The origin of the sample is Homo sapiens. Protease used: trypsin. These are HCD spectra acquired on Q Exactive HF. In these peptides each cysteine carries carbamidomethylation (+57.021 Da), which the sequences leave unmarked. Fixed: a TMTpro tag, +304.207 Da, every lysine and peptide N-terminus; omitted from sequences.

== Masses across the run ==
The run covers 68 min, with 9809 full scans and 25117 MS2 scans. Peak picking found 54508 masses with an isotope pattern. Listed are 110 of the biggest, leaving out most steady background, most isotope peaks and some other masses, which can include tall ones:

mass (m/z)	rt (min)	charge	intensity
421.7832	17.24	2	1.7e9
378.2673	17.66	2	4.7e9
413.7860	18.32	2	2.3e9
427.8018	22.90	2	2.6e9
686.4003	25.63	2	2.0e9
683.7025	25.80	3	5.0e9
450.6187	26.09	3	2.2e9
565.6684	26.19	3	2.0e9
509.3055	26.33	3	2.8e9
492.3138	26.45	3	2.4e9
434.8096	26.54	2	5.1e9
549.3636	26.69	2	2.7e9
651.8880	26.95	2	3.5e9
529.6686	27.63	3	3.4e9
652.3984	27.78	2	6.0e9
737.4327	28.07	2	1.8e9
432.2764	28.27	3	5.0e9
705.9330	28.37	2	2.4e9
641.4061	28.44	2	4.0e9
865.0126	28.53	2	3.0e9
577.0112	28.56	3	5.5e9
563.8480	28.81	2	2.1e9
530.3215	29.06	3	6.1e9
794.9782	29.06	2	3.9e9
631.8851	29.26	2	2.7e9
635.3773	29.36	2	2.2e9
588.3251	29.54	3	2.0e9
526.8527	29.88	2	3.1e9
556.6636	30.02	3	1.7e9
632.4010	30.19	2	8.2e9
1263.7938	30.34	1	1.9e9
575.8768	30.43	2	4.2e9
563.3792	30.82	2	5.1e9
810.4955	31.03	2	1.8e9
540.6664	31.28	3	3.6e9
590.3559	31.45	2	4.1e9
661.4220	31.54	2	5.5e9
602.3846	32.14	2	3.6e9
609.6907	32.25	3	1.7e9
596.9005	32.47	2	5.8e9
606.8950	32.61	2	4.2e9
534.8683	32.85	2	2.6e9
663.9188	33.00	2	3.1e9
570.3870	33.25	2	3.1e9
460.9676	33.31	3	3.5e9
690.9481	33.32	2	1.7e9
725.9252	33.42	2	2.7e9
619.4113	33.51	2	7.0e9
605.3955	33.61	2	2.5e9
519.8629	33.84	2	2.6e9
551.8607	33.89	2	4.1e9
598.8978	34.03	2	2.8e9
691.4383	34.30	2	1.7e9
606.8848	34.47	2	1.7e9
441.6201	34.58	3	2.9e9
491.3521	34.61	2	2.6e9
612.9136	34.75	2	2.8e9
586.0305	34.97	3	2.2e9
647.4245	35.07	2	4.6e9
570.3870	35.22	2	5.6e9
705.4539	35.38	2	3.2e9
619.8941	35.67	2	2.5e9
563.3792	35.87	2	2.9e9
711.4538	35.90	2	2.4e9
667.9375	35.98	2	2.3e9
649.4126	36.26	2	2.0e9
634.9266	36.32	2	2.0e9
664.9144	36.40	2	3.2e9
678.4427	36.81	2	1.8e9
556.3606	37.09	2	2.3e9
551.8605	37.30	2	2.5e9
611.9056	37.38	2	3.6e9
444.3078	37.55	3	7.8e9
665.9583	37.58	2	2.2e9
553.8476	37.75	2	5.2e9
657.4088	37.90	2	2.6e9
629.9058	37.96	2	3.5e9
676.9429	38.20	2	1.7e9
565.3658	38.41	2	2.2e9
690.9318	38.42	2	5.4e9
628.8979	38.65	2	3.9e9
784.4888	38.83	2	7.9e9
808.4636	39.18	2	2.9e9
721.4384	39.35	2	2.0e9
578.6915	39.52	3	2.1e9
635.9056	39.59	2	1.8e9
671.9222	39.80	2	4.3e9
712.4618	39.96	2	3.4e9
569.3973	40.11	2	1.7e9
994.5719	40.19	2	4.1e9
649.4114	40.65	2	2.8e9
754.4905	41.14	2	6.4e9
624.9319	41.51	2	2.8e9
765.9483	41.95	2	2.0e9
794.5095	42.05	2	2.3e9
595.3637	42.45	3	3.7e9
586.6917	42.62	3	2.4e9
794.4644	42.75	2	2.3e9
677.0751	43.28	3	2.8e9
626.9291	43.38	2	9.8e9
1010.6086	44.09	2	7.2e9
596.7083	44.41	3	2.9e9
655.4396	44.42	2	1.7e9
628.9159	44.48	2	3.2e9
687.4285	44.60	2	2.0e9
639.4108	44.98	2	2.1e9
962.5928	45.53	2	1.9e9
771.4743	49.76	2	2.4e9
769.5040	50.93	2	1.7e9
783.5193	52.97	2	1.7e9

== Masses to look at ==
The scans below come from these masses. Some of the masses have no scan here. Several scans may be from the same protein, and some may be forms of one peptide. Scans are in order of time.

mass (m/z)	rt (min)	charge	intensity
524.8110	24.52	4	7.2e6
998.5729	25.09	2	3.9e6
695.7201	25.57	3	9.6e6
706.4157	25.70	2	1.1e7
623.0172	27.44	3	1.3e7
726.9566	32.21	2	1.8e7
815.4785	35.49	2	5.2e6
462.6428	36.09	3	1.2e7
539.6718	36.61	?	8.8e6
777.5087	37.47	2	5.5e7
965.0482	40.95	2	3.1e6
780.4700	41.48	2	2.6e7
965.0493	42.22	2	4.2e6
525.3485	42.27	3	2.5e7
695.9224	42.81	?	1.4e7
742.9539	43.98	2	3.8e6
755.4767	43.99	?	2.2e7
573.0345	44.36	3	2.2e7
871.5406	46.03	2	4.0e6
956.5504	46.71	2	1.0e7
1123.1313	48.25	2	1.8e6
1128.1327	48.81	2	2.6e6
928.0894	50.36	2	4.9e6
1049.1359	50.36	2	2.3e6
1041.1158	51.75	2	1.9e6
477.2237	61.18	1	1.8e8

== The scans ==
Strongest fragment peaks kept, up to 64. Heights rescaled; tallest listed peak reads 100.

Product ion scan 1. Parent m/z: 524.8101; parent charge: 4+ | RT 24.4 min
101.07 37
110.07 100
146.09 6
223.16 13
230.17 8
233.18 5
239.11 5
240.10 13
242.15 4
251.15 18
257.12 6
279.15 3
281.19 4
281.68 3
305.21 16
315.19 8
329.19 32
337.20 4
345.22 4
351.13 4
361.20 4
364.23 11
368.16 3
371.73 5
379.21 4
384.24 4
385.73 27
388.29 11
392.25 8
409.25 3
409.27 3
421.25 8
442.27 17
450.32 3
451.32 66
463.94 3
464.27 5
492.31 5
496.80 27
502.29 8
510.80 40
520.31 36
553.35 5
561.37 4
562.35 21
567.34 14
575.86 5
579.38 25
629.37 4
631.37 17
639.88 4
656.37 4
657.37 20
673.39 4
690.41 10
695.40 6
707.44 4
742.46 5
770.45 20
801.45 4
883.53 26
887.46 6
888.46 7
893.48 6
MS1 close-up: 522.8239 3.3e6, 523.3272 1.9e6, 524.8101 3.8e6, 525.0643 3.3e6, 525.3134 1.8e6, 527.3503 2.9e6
Matches: {"SQHLLHLQQQQK": "confident, 99%"}
From: mRNA decay activator protein ZFP36L2 (ZFP36L2, P47974)
Explained peaks:
imm(Q) 101.07
imm(H) 110.07
int(HL-28) 223.16
int(LQ) 242.15
int(HL) 251.15
int(QQ) 257.12
y2-17^2 281.68
intact tag 305.21
b3^2 329.19
int(HLL) 364.23
int(QHL) 379.21
b4^2 385.73
b1 392.25
b8^3 421.25
b5^2 442.27
y1 451.32
b9^3 463.94
b9^3+i 464.27
a2 492.31
b2-18 502.29
b6^2 510.80
b2 520.31
y2-18 561.37
y2-17 562.35
b7^2 567.34
y2 579.38
a3 629.37
b8^2 631.37
b3 657.37
y3-17 690.41
b9^2 695.40
y3 707.44
a4 742.46
b4 770.45
b5 883.53

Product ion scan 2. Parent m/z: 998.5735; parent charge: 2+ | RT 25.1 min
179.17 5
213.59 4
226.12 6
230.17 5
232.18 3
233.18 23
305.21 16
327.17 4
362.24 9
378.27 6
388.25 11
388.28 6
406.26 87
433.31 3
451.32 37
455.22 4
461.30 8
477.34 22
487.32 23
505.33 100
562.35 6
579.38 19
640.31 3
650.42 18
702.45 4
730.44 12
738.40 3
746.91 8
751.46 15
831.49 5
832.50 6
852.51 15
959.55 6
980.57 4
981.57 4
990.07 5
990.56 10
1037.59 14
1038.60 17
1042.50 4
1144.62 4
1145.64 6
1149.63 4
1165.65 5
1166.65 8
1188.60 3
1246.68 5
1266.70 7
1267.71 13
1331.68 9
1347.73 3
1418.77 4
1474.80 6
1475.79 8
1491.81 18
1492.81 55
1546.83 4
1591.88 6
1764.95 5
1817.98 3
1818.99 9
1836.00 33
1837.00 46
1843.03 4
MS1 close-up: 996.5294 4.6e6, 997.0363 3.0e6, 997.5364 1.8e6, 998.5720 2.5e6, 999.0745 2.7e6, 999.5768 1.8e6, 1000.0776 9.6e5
Matches: {"TVPQTQGQTTAQK": "confident, 99%"}
From: Kinesin-like protein KIFC1 (KIFC1, Q9BW19)
Explained peaks:
int(PQ) 226.12
intact tag 305.21
int(PQT) 327.17
a1 378.27
b1 406.26
y1-18 433.31
y1 451.32
int(PQTQ) 455.22
a2 477.34
b2-18 487.32
b2 505.33
y2-17 562.35
y2 579.38
int(PQTQGQ) 640.31
y3 650.42
a4 702.45
b4 730.44
y4 751.46
b5 831.49
y5 852.51
b6 959.55
y6 980.57
y7 1037.59
y7+i 1038.60
b8 1144.62
y8 1165.65
y9 1266.70
y11 1491.81

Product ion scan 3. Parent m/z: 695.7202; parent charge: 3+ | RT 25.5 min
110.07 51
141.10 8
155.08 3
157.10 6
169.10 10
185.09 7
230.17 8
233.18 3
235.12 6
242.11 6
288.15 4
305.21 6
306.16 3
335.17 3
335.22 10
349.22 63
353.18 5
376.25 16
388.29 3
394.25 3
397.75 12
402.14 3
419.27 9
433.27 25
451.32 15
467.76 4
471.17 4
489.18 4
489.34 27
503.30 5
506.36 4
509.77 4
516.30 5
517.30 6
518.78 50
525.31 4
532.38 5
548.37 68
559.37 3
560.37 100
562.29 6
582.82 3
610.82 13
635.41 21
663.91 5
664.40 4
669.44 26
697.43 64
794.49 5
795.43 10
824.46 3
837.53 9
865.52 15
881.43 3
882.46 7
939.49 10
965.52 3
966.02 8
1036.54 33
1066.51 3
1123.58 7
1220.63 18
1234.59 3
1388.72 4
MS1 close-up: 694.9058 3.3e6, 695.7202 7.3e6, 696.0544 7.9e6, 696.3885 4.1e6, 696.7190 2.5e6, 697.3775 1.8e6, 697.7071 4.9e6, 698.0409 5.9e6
Matches: {"ALAHPAPSPGSCSPK": "confident, 99%"}
From: mRNA decay activator protein ZFP36L2 (ZFP36L2, P47974)
Explained peaks:
imm(H) 110.07
int(PA-28) 141.10
int(PG) 155.08
int(PS-28) 157.10
int(PA) 169.10
int(PS) 185.09
int(HP) 235.12
int(SPG) 242.11
intact tag 305.21
int(AHP) 306.16
b4^2 349.22
int(PAPS) 353.18
b1 376.25
b5^2 397.75
int(PGSC) 402.14
b6^2 433.27
y1 451.32
int(PGSCS) 489.18
b2 489.34
y7-18^2 509.77
b8-18^2 516.30
y7^2 518.78
b8^2 525.31
a3 532.38
y2 548.37
b3 560.37
y8^2 562.29
y9^2 610.82
y3 635.41
a4 669.44
b4 697.43
b5 794.49
y4 795.43
a6 837.53
b6 865.52
y5 882.46
y6 939.49
y7 1036.54
y8 1123.58
y9 1220.63
y11 1388.72

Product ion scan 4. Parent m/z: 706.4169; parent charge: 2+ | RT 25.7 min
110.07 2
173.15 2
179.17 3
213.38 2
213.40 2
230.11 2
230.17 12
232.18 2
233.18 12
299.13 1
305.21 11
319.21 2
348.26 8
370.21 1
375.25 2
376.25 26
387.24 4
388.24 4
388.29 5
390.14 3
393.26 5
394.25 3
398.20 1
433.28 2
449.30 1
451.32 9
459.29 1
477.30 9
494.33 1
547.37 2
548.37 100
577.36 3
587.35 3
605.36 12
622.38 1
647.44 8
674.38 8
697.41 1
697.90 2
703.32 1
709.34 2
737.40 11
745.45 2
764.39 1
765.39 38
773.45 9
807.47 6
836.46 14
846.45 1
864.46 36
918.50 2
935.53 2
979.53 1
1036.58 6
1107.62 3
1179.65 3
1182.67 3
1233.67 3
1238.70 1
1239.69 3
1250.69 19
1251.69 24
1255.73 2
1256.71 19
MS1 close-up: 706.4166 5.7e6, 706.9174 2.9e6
Matches: {"ATQCVPK": "confident, 99%"}
From: GrpE protein homolog 1, mitochondrial (GRPEL1, Q9HAV7)
Explained peaks:
int(TQ) 230.11
intact tag 305.21
a1 348.26
b1 376.25
int(TQC) 390.14
a2 449.30
y1 451.32
b2-18 459.29
b2 477.30
y2 548.37
a3 577.36
b3-18 587.35
b3 605.36
y3 647.44
p-18^2 697.41
p-17^2 697.90
a4 737.40
b4 765.39
y4 807.47
a5 836.46
b5-18 846.45
b5 864.46
y5-17 918.50
y5 935.53
y6 1036.58

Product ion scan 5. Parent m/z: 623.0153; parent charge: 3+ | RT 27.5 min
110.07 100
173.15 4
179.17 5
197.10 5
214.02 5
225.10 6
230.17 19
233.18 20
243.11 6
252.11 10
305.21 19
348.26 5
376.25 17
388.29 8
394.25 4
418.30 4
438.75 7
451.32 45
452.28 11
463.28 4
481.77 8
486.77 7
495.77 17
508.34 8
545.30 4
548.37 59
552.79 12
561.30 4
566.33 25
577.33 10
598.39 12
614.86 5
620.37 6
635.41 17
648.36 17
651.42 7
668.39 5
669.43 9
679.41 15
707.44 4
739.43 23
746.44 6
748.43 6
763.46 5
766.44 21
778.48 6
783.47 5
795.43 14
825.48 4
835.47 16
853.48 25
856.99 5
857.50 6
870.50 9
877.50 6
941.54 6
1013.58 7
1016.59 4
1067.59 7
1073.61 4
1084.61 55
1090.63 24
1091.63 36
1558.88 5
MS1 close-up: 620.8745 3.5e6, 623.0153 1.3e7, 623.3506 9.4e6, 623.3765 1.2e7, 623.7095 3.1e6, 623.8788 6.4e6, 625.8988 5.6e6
Matches: {"FNISSHNQSPK": "confident, 99%"}
From: Anaphase-promoting complex subunit 1 (ANAPC1, Q9H1A4)
Explained peaks:
imm(H) 110.07
int(SH-28) 197.10
int(SH) 225.10
int(NQ) 243.11
int(HN) 252.11
intact tag 305.21
y1 451.32
b1 452.28
b6-18^2 486.77
b6^2 495.77
y2 548.37
b7^2 552.79
b2 566.33
y3 635.41
a3 651.42
b3 679.41
y4-17 746.44
b4-18 748.43
y4 763.46
b4 766.44
a5 825.48
b5-18 835.47
b5 853.48
y5 877.50

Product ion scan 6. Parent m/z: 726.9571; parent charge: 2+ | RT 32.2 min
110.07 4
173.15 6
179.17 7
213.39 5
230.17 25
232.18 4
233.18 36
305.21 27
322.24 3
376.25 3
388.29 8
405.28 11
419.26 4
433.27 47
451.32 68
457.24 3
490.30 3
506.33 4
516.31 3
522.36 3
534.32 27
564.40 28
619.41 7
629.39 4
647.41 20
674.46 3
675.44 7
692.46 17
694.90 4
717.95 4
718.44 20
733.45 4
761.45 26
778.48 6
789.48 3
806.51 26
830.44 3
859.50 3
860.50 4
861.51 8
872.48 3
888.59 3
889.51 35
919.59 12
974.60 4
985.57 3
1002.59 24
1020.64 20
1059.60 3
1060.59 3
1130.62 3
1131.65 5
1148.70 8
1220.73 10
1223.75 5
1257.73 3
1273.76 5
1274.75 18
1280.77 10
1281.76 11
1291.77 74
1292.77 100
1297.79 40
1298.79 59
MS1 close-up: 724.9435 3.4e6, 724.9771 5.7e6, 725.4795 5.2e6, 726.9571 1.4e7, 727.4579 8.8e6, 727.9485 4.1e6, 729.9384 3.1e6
Matches: {"QTLNQLK": "confident, 99%"}
From: CCR4-NOT transcription complex subunit 10 (CNOT10, Q9H9A5)
Explained peaks:
intact tag 305.21
a1 405.28
b1 433.27
y1 451.32
int(TLNQ) 457.24
a2 506.33
b2-18 516.31
b2 534.32
y2 564.40
a3 619.41
b3-18 629.39
b3 647.41
y3-18 674.46
y3-17 675.44
y3 692.46
p-18^2 717.95
p-17^2 718.44
a4 733.45
b4 761.45
y4-17 789.48
y4 806.51
a5 861.51
b5-17 872.48
b5 889.51
y5 919.59
a6 974.60
b6-17 985.57
b6 1002.59
y6 1020.64

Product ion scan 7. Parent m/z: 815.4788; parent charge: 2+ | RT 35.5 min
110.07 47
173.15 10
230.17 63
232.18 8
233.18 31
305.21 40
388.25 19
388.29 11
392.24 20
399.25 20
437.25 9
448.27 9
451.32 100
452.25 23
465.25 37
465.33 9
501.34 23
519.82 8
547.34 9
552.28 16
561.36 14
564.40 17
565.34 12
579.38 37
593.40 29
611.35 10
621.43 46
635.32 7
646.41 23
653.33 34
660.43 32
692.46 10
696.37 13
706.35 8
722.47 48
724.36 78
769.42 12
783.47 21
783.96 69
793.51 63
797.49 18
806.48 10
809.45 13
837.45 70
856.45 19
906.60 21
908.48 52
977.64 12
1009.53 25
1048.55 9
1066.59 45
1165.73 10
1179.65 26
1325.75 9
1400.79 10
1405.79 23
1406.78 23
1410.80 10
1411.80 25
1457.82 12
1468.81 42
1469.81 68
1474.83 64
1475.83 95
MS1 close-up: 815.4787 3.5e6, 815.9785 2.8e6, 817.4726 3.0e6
Matches: {"CSTAIATGLK": "confident, 99%"}
From: Kinesin-like protein KIFC1 (KIFC1, Q9BW19)
Explained peaks:
intact tag 305.21
y5-18^2 388.25
a1 437.25
y1 451.32
b1 465.25
b2 552.28
y2 564.40
y3 621.43
b3-18 635.32
b3 653.33
a4 696.37
b4-18 706.35
y4 722.47
b4 724.36
y5 793.51
a5 809.45
b5 837.45
y6 906.60
b6 908.48
y7 977.64
b7 1009.53
b8-18 1048.55
b9 1179.65

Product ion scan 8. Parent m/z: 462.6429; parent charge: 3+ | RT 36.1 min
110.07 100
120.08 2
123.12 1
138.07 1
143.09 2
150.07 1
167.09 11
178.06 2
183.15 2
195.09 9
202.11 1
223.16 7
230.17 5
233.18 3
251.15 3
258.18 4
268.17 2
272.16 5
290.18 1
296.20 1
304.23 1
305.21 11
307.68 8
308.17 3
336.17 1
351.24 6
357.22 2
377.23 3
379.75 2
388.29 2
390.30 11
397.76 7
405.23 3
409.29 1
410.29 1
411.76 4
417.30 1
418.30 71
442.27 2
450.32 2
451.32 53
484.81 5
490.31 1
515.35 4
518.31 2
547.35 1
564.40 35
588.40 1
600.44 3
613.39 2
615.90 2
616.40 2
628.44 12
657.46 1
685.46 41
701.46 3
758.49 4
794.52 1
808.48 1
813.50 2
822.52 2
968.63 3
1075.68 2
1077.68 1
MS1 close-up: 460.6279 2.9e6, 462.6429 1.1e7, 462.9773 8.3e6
Matches: {"LPLGHIK": "confident, 99%"}
From: Leukotriene A-4 hydrolase (LTA4H, P09960)
Explained peaks:
imm(H) 110.07
int(GH-28) 167.09
int(GH) 195.09
int(HI-28) 223.16
int(HI) 251.15
int(PLG) 268.17
intact tag 305.21
int(LGH) 308.17
y3^2 351.24
y4^2 379.75
a1 390.30
int(PLGH) 405.23
b5^2 411.76
b1 418.30
y1 451.32
y6^2 484.81
b2 515.35
int(PLGHI) 518.31
y2 564.40
a3 600.44
b3 628.44
a4 657.46
b4 685.46
y3 701.46
y4 758.49
a5 794.52
b5 822.52
y6 968.63

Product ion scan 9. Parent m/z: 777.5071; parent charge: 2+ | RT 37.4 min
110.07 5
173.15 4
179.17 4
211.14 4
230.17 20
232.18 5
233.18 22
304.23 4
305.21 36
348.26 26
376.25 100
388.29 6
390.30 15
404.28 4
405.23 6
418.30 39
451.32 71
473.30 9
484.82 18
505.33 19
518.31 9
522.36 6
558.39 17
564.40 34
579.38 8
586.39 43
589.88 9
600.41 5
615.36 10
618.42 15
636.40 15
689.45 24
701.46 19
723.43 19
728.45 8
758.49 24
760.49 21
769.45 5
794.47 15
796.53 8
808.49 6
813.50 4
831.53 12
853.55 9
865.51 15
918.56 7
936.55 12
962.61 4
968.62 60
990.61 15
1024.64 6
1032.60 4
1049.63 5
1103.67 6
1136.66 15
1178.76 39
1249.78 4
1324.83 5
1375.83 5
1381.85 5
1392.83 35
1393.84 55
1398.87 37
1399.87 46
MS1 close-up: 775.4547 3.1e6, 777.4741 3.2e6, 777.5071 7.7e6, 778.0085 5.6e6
Relative to scan 8, this peptide measures about 168.09 Da heavier. The peaks in common include scan 8's y1, y2, y3, y4, y6 and y6^2. Moved by the same mass: that scan's b1 to 586.39 (b3 here), b3 to 796.53 (b5 here), b4 to 853.55 (b6 here), b5 to 990.61 (b7 here).
Matches: {"APLPLGHIK": "confident, 99%"}
From: Leukotriene A-4 hydrolase (LTA4H, P09960)
Explained peaks:
imm(H) 110.07
int(PL) 211.14
intact tag 305.21
a1 348.26
b1 376.25
int(PLGH) 405.23
y1 451.32
b2 473.30
y6^2 484.82
int(PLGHI) 518.31
a3 558.39
y2 564.40
b3 586.39
y8^2 589.88
int(PLPLGH) 615.36
y3 701.46
y4 758.49
b5 796.53
b6 853.55
a7 962.61
y6 968.62
b7 990.61
y8 1178.76

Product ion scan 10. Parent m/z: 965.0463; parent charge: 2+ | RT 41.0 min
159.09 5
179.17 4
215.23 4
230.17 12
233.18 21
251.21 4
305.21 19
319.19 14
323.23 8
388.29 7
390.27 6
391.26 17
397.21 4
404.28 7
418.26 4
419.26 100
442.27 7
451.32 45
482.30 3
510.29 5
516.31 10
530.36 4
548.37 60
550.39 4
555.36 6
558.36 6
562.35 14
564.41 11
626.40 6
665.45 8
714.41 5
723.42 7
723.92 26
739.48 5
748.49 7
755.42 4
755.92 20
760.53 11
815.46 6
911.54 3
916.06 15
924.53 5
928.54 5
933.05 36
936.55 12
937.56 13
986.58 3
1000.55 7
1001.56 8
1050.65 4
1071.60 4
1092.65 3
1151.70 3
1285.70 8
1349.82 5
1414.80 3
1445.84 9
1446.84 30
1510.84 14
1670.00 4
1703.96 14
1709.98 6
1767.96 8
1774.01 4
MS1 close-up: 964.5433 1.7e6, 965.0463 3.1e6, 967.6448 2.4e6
Matches: {"NPPTTIGM(ox)MTLK selected as M+1": "tentative, 55%", "NPPTTIGMM(ox)TLK selected as M+1": "tentative, 45%"}
Too few site-determining ions to place the modification firmly.
From: Telomeric repeat-binding factor 2 (TERF2, Q15554)
Explained peaks (top candidate):
intact tag 305.21
a1 391.26
int(PPTT) 397.21
b1 419.26
y1 451.32
int(PPTTI) 510.29
b2 516.31
y2 564.41
y3 665.45
b4 714.41
y11-64^2 723.42
y11-64^2+i 723.92
y11^2 755.42
y11^2+i 755.92
b5 815.46
b6 928.54
y6-64 936.55
y6-64+i 937.56
y6 1000.55
y6+i 1001.56
y11-64 1445.84
y11-64+i 1446.84

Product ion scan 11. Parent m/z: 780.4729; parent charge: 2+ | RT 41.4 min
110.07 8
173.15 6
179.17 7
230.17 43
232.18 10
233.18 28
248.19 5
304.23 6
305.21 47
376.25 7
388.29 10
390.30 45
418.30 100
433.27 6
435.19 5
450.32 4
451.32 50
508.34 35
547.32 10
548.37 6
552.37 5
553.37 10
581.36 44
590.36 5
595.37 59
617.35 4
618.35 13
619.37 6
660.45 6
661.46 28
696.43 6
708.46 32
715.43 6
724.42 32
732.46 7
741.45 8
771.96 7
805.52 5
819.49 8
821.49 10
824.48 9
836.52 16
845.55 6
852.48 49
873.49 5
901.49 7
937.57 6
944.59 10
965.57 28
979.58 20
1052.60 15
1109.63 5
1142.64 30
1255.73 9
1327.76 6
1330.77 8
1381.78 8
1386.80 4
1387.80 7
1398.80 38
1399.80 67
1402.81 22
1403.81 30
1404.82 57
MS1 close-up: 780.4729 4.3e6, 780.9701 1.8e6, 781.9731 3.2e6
Matches: {"LYE(me)QLSGK": "fairly confident, 90%"}
From: Phosphatidylethanolamine-binding protein 1 (PEBP1, P30086)
Explained peaks:
intact tag 305.21
a1 390.30
b1 418.30
int(YE(me)Q) 435.19
y1 451.32
y2 508.34
a2 553.37
b2 581.36
y3 595.37
a3 696.43
y4 708.46
b3 724.42
p-17^2 771.96
y5-17 819.49
a4 824.48
y5 836.52
b4 852.48
a5 937.57
b5 965.57
y6 979.58
b6 1052.60
y7 1142.64

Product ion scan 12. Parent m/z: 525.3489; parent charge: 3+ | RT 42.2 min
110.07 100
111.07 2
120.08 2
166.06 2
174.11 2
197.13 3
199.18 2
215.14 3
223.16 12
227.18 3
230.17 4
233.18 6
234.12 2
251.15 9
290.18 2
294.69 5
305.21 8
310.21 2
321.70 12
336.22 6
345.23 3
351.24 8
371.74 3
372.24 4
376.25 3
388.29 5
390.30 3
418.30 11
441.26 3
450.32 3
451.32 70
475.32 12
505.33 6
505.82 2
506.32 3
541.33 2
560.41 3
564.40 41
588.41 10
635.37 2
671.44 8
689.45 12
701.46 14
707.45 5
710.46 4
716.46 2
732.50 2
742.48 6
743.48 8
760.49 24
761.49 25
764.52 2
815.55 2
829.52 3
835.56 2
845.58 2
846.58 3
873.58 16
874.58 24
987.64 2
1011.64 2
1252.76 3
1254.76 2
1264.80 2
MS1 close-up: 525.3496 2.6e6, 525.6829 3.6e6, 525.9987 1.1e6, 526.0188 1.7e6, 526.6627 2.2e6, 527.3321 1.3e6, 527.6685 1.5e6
Matches: {"LGITALHIK": "confident, 99%"}
From: Small ribosomal subunit protein uS11 (RPS14, P62263)
Explained peaks:
imm(H) 110.07
int(IT-18) 197.13
int(IT) 215.14
int(LH-28) 223.16
int(LH) 251.15
intact tag 305.21
y3^2 351.24
a1 390.30
b1 418.30
y1 451.32
b2 475.32
b7^2 505.82
a3 560.41
y2 564.40
b4-18 671.44
b4 689.45
y3 701.46
a5 732.50
b5-18 742.48
b5 760.49
a6 845.58
b6 873.58

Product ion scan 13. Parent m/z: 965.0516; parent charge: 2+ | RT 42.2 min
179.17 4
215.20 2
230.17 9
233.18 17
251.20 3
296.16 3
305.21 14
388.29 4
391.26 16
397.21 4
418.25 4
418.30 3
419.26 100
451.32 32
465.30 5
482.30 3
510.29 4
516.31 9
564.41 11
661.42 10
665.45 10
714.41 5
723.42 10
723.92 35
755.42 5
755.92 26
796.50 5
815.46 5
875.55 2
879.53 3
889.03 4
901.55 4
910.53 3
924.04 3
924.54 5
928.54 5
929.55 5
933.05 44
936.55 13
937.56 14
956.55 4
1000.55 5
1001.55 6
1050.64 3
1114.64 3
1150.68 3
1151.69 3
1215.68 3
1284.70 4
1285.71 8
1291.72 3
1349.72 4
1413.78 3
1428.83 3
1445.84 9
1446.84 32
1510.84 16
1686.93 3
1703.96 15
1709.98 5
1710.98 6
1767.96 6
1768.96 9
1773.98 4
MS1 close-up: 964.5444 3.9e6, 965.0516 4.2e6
Matches: {"NPPTTIGM(ox)MTLK selected as M+1": "fairly confident, 95%"}
From: Telomeric repeat-binding factor 2 (TERF2, Q15554)
Explained peaks:
int(PPT) 296.16
intact tag 305.21
a1 391.26
int(PPTT) 397.21
b1 419.26
y1 451.32
int(PPTTI) 510.29
b2 516.31
y2 564.41
y3 665.45
b4 714.41
y11-64^2 723.42
y11-64^2+i 723.92
y11^2 755.42
y11^2+i 755.92
y4 796.50
b5 815.46
y5-64 879.53
b6-18 910.53
b6 928.54
b6+i 929.55
y6-64 936.55
y6-64+i 937.56
y6 1000.55
y6+i 1001.55
y8-64 1150.68
y8-64+i 1151.69
b11-64 1413.78
y11-64 1445.84
y11-64+i 1446.84

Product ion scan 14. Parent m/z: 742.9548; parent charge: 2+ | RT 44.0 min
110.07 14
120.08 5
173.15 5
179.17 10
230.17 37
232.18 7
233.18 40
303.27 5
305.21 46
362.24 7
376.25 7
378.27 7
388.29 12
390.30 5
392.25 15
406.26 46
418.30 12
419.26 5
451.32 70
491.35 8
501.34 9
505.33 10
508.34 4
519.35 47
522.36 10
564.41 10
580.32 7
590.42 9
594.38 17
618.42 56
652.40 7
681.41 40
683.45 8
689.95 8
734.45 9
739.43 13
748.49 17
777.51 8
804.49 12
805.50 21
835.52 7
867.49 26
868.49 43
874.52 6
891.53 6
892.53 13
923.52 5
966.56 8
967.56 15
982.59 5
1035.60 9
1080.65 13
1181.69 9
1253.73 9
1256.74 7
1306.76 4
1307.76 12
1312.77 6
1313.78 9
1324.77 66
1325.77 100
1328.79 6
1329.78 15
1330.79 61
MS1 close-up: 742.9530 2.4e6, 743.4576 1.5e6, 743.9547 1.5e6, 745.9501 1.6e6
Matches: {"TLVWSE(me)K": "fairly confident, 90%"}
From: Leukotriene A-4 hydrolase (LTA4H, P09960)
Explained peaks:
intact tag 305.21
a1 378.27
b1 406.26
y1 451.32
a2 491.35
b2-18 501.34
b2 519.35
a3 590.42
y2 594.38
b3 618.42
y3 681.41
p-17^2 734.45
b4 804.49
y4 867.49
b5 891.53
y5 966.56

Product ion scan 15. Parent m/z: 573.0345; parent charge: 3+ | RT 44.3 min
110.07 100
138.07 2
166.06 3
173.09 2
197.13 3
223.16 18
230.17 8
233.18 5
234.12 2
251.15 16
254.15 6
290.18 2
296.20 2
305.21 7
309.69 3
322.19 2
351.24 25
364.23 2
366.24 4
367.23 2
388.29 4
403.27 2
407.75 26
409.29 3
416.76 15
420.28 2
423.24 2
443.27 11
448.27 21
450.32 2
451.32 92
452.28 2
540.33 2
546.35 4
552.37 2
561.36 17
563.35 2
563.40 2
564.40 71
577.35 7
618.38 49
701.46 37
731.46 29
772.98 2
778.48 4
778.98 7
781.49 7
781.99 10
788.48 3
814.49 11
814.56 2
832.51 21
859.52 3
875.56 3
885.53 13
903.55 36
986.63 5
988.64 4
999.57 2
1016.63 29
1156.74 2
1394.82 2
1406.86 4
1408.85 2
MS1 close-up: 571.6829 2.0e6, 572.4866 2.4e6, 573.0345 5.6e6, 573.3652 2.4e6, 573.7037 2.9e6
Compared with scan 12, the neutral mass is about 143.06 Da heavier. The peaks in common include that scan's y1, y2, y3 and y3^2. Moved by the same mass: that scan's b1 to 561.36 (b2 here), b2 to 618.38 (b3 here), b4 to 832.51 (b5 here), b5 to 903.55 (b6 here), b6 to 1016.63 (b7 here).
Matches: {"E(me)LGITALHIK": "fairly confident, 90%"}
From: Small ribosomal subunit protein uS11 (RPS14, P62263)
Explained peaks:
imm(H) 110.07
int(TA) 173.09
int(LH-28) 223.16
int(LH) 251.15
intact tag 305.21
int(ALH) 322.19
y3^2 351.24
int(LHI) 364.23
a1 420.28
int(TALH) 423.24
b1 448.27
y1 451.32
b2 561.36
y2 564.40
b8^2 577.35
b3 618.38
y3 701.46
b4 731.46
b5 832.51
a6 875.56
b6-18 885.53
b6 903.55
y6 986.63
a7 988.64
b7 1016.63
y8 1156.74

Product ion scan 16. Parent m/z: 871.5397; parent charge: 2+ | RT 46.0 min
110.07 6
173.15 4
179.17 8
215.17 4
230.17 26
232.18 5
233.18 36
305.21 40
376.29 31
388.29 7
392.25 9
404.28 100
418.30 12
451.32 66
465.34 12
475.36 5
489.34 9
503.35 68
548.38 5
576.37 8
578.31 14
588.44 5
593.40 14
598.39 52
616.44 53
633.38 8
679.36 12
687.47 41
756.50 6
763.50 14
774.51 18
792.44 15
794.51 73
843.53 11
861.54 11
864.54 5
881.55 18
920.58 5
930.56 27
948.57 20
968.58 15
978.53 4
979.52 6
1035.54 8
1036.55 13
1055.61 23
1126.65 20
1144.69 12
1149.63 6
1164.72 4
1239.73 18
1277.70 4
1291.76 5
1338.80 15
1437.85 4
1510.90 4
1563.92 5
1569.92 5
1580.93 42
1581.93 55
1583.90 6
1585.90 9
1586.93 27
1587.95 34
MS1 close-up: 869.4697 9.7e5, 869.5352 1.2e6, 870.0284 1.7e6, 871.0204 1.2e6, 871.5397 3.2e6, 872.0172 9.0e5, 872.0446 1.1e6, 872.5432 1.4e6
Matches: {"VVLASSSPVFK": "confident, 99%"}
From: Kelch-like ECH-associated protein 1 (KEAP1, Q14145)
Explained peaks:
intact tag 305.21
a1 376.29
b1 404.28
y1 451.32
a2 475.36
b2 503.35
a3 588.44
y2 598.39
b3 616.44
b4 687.47
b5-18 756.50
b5 774.51
y4 794.51
b6-18 843.53
b6 861.54
y5 881.55
a7 920.58
b7-18 930.56
b7 948.57
y6 968.58
y7 1055.61
y8 1126.65
b9 1144.69
y9 1239.73
b10 1291.76
y10 1338.80

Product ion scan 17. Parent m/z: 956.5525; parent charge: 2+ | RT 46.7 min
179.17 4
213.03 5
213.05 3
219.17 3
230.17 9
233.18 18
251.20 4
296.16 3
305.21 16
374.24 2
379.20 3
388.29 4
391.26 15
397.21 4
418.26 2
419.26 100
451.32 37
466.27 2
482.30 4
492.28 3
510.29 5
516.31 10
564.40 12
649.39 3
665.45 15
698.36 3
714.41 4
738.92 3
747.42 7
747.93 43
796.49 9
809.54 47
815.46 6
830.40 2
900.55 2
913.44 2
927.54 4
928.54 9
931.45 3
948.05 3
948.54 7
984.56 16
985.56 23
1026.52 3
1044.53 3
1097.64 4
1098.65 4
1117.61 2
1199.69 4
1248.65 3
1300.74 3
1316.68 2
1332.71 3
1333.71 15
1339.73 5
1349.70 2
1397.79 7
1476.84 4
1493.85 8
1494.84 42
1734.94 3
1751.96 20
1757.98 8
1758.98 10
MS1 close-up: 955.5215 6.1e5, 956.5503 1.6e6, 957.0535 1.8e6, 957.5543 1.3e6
Matches: {"NPPTTIGMMTLK": "confident, 99%"}
From: Telomeric repeat-binding factor 2 (TERF2, Q15554)
Explained peaks:
int(PPT) 296.16
intact tag 305.21
a1 391.26
int(PPTT) 397.21
b1 419.26
y1 451.32
int(PPTTI) 510.29
b2 516.31
y2 564.40
y3 665.45
b4 714.41
y11^2 747.42
y4 796.49
b5 815.46
a6 900.55
y5 927.54
b6 928.54
y6 984.56
b7 985.56
y7 1097.64
y7+i 1098.65
y11 1493.85

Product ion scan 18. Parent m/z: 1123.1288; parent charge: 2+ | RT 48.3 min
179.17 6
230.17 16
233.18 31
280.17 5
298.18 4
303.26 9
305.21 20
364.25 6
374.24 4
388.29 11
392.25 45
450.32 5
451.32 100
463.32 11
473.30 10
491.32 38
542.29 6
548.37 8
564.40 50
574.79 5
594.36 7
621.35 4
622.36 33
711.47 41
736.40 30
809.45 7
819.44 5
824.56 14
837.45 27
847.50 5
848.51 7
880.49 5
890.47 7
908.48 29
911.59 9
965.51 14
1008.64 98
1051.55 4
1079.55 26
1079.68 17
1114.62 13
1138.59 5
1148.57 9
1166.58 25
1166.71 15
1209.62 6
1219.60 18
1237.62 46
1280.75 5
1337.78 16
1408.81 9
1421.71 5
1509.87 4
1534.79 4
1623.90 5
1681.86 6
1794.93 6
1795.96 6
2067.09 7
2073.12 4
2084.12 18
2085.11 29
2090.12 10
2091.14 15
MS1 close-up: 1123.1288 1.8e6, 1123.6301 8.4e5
Matches: {"SVMNTAGNSAPSLFLK": "confident, 99%"}
From: CCR4-NOT transcription complex subunit 10 (CNOT10, Q9H9A5)
Explained peaks:
int(PSL-18) 280.17
int(PSL) 298.18
intact tag 305.21
a1 364.25
b1 392.25
y1 451.32
a2 463.32
b2-18 473.30
b2 491.32
y2 564.40
a3 594.36
b3 622.36
y3 711.47
b4 736.40
a5 809.45
b5-18 819.44
y4 824.56
b5 837.45
a6 880.49
b6-18 890.47
b6 908.48
y5 911.59
b7 965.51
y6 1008.64
a8 1051.55
b8 1079.55
y7 1079.68
p-17^2 1114.62
a9 1138.59
b9-18 1148.57
b9 1166.58
y8 1166.71
a10 1209.62
b10-18 1219.60
b10 1237.62
y9 1280.75
y10 1337.78
y11 1408.81
b12 1421.71
y12 1509.87
b13 1534.79
y13 1623.90
b14 1681.86
b15 1794.93

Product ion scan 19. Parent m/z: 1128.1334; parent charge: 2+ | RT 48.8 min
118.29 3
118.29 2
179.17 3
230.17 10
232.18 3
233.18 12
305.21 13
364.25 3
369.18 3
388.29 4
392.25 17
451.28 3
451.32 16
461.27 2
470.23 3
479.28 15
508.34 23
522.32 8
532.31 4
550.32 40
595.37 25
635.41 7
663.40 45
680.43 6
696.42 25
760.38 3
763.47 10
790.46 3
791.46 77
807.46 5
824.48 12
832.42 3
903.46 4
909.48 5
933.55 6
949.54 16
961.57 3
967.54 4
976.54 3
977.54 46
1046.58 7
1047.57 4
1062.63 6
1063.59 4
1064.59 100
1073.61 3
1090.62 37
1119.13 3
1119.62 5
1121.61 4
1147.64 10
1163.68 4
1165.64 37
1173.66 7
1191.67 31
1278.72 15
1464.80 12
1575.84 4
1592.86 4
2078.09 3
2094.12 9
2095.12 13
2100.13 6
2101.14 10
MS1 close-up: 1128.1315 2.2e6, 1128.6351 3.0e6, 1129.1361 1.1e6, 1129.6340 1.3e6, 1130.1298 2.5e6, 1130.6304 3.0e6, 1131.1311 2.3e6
Matches: {"SSALQWLTPE(me)QTSGK": "fairly confident, 90%"}
From: Leukotriene A-4 hydrolase (LTA4H, P09960)
Explained peaks:
intact tag 305.21
a1 364.25
int(PE(me)Q) 369.18
b1 392.25
a2 451.28
y1 451.32
b2-18 461.27
int(TPE(me)Q) 470.23
b2 479.28
y2 508.34
a3 522.32
b3-18 532.31
b3 550.32
y3 595.37
a4 635.41
b4 663.40
y4 696.42
a5 763.47
b5 791.46
y5-17 807.46
y5 824.48
a6 949.54
y6 967.54
b6 977.54
y7-18 1046.58
y7-17 1047.57
a7 1062.63
y7 1064.59
b7-17 1073.61
b7 1090.62
p-18^2 1119.13
p-17^2 1119.62
a8 1163.68
y8 1165.64
b8-18 1173.66
b8 1191.67
y9 1278.72
y10 1464.80
y11-17 1575.84
y11 1592.86

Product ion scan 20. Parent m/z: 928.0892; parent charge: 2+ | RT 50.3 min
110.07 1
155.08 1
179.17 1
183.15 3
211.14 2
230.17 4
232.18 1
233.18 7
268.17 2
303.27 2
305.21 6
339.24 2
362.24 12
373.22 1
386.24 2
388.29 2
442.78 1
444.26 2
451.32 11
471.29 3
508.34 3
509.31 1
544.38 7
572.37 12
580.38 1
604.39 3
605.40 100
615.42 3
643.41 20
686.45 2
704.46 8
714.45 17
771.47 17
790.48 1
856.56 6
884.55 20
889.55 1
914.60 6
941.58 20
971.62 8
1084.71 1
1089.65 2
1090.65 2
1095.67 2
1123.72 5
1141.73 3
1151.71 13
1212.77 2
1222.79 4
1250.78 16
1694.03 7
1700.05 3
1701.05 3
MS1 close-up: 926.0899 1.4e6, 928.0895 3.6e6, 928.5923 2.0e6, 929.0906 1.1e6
Matches: {"GPLAAGLGPLVPGK": "confident, 99%"}
From: Transcription factor MafG (MAFG, O15525)
Explained peaks:
int(GP) 155.08
int(PL-28) 183.15
int(PL) 211.14
int(LGP) 268.17
intact tag 305.21
b1 362.24
y1 451.32
y2 508.34
a3 544.38
b3 572.37
y3 605.40
a4 615.42
b4 643.41
y4-18 686.45
y4 704.46
b5 714.45
b6 771.47
a7 856.56
b7 884.55
y6 914.60
b8 941.58
y7 971.62
y8 1084.71
a10 1123.72
y9 1141.73
b10 1151.71
y10 1212.77
a11 1222.79
b11 1250.78

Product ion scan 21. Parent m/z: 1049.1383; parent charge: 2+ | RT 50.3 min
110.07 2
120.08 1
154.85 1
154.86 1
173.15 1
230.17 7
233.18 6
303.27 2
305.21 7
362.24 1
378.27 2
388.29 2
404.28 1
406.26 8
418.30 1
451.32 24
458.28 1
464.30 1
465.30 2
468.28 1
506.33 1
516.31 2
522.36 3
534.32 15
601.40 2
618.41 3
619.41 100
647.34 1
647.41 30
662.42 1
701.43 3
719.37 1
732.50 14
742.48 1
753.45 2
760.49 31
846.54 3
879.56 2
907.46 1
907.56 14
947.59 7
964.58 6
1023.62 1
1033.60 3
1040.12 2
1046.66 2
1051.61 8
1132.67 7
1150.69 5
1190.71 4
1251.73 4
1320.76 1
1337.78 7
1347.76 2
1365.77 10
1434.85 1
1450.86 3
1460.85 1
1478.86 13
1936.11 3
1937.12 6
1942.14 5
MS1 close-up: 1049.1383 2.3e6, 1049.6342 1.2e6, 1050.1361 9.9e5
Matches: {"TQLIFGSVTNIPAK": "confident, 99%"}
From: Anaphase-promoting complex subunit 1 (ANAPC1, Q9H1A4)
Explained peaks:
imm(F) 120.08
intact tag 305.21
a1 378.27
b1 406.26
y1 451.32
a2 506.33
b2-18 516.31
y2 522.36
b2 534.32
y3-18 601.40
y3 619.41
b3 647.41
y4 732.50
b4-18 742.48
b4 760.49
y5 846.54
a5 879.56
b5 907.56
y6 947.59
b6 964.58
a7 1023.62
b7-18 1033.60
p-18^2 1040.12
y7 1046.66
b7 1051.61
b8-18 1132.67
b8 1150.69
y9 1190.71
b9 1251.73
y10-17 1320.76
y10 1337.78
b10-18 1347.76
b10 1365.77
y11 1450.86
b11-18 1460.85
b11 1478.86

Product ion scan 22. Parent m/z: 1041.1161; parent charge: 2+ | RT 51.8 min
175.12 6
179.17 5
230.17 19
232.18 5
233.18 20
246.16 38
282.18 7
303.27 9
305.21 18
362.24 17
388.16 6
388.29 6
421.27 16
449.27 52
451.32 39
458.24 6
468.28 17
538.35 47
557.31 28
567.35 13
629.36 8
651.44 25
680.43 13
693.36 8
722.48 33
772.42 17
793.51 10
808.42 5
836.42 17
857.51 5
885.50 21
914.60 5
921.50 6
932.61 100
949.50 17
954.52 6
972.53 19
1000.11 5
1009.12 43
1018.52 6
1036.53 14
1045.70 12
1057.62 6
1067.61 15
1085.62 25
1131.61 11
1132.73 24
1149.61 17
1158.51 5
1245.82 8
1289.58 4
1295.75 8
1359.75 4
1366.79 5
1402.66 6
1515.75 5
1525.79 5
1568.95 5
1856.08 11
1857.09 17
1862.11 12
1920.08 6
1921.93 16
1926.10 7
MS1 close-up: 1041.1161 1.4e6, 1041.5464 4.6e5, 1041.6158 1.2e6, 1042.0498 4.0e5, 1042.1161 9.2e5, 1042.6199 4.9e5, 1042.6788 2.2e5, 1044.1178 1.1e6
Matches: {"GSPM(ox)E(me)ISLPIALSK": "fairly confident, 90%"}
From: Leukotriene A-4 hydrolase (LTA4H, P09960)
Explained peaks:
int(PIA) 282.18
intact tag 305.21
b1 362.24
int(PM(ox)E(me)) 388.16
a2 421.27
b2 449.27
y1 451.32
y2 538.35
b4-64 629.36
y3 651.44
b4 693.36
y4 722.48
b5-64 772.42
a5 808.42
b5 836.42
b6-64 885.50
y6-18 914.60
a6 921.50
y6 932.61
b6 949.50
b7-64 972.53
p-64^2 1009.12
b7-18 1018.52
b7 1036.53
y7 1045.70
b8-64 1085.62
b8-18 1131.61
y8 1132.73
b8 1149.61
y9 1245.82
b10-64 1295.75
b10 1359.75
b11-64 1366.79
y12-64 1568.95

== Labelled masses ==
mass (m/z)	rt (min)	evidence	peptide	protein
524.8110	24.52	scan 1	SQHLLHLQQQQK	ZFP36L2
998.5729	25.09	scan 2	TVPQTQGQTTAQK	KIFC1
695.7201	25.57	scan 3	ALAHPAPSPGSCSPK	ZFP36L2
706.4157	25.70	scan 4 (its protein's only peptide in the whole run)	ATQCVPK	GRPEL1 (rests on one peptide)
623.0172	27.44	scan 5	FNISSHNQSPK	ANAPC1
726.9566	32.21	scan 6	QTLNQLK	CNOT10
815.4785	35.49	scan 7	CSTAIATGLK	KIFC1
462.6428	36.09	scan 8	LPLGHIK	LTA4H
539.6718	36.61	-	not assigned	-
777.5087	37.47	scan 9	APLPLGHIK	LTA4H
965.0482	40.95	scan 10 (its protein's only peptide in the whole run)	NPPTTIGM(ox)MTLK selected as M+1 (site uncertain)	TERF2 (rests on one peptide)
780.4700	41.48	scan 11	LYE(me)QLSGK	PEBP1
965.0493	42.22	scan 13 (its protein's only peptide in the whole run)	NPPTTIGM(ox)MTLK selected as M+1	TERF2 (rests on one peptide)
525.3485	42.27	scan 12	LGITALHIK	RPS14
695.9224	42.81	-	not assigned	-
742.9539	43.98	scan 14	TLVWSE(me)K	LTA4H
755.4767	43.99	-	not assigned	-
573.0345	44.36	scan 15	E(me)LGITALHIK	RPS14
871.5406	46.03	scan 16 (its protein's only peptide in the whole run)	VVLASSSPVFK	KEAP1 (rests on one peptide)
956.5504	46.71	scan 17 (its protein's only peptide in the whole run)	NPPTTIGMMTLK	TERF2 (rests on one peptide)
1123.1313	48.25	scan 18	SVMNTAGNSAPSLFLK	CNOT10
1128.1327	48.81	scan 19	SSALQWLTPE(me)QTSGK	LTA4H
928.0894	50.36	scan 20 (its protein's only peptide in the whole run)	GPLAAGLGPLVPGK	MAFG (rests on one peptide)
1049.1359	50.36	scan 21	TQLIFGSVTNIPAK	ANAPC1
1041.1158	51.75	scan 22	GSPM(ox)E(me)ISLPIALSK	LTA4H
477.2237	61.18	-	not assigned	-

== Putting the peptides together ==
- Scans 1 and 3: 2 peptides of mRNA decay activator protein ZFP36L2 (ZFP36L2, P47974). These scans cover residues 63-77 and 131-142 of its 494 residues.
- Scans 2 and 7: 2 peptides of Kinesin-like protein KIFC1 (KIFC1, Q9BW19). These scans cover residues 74-86 and 95-104 of its 673 residues.
- Scans 5 and 21: 2 peptides of Anaphase-promoting complex subunit 1 (ANAPC1, Q9H1A4). These scans cover residues 369-379 and 464-477 of its 1944 residues.
- Scans 6 and 18: 2 peptides of CCR4-NOT transcription complex subunit 10 (CNOT10, Q9H9A5). These scans cover residues 85-91 and 241-256 of its 744 residues.
- Scans 8, 9, 14, 19 and 22: 5 peptides of Leukotriene A-4 hydrolase (LTA4H, P09960). These scans cover residues 84-97, 113-127, 219-225 and 511-519 of its 611 residues.
- Scans 12 and 15: 2 peptides of Small ribosomal subunit protein uS11 (RPS14, P62263). These scans cover residues 87-96 of its 151 residues.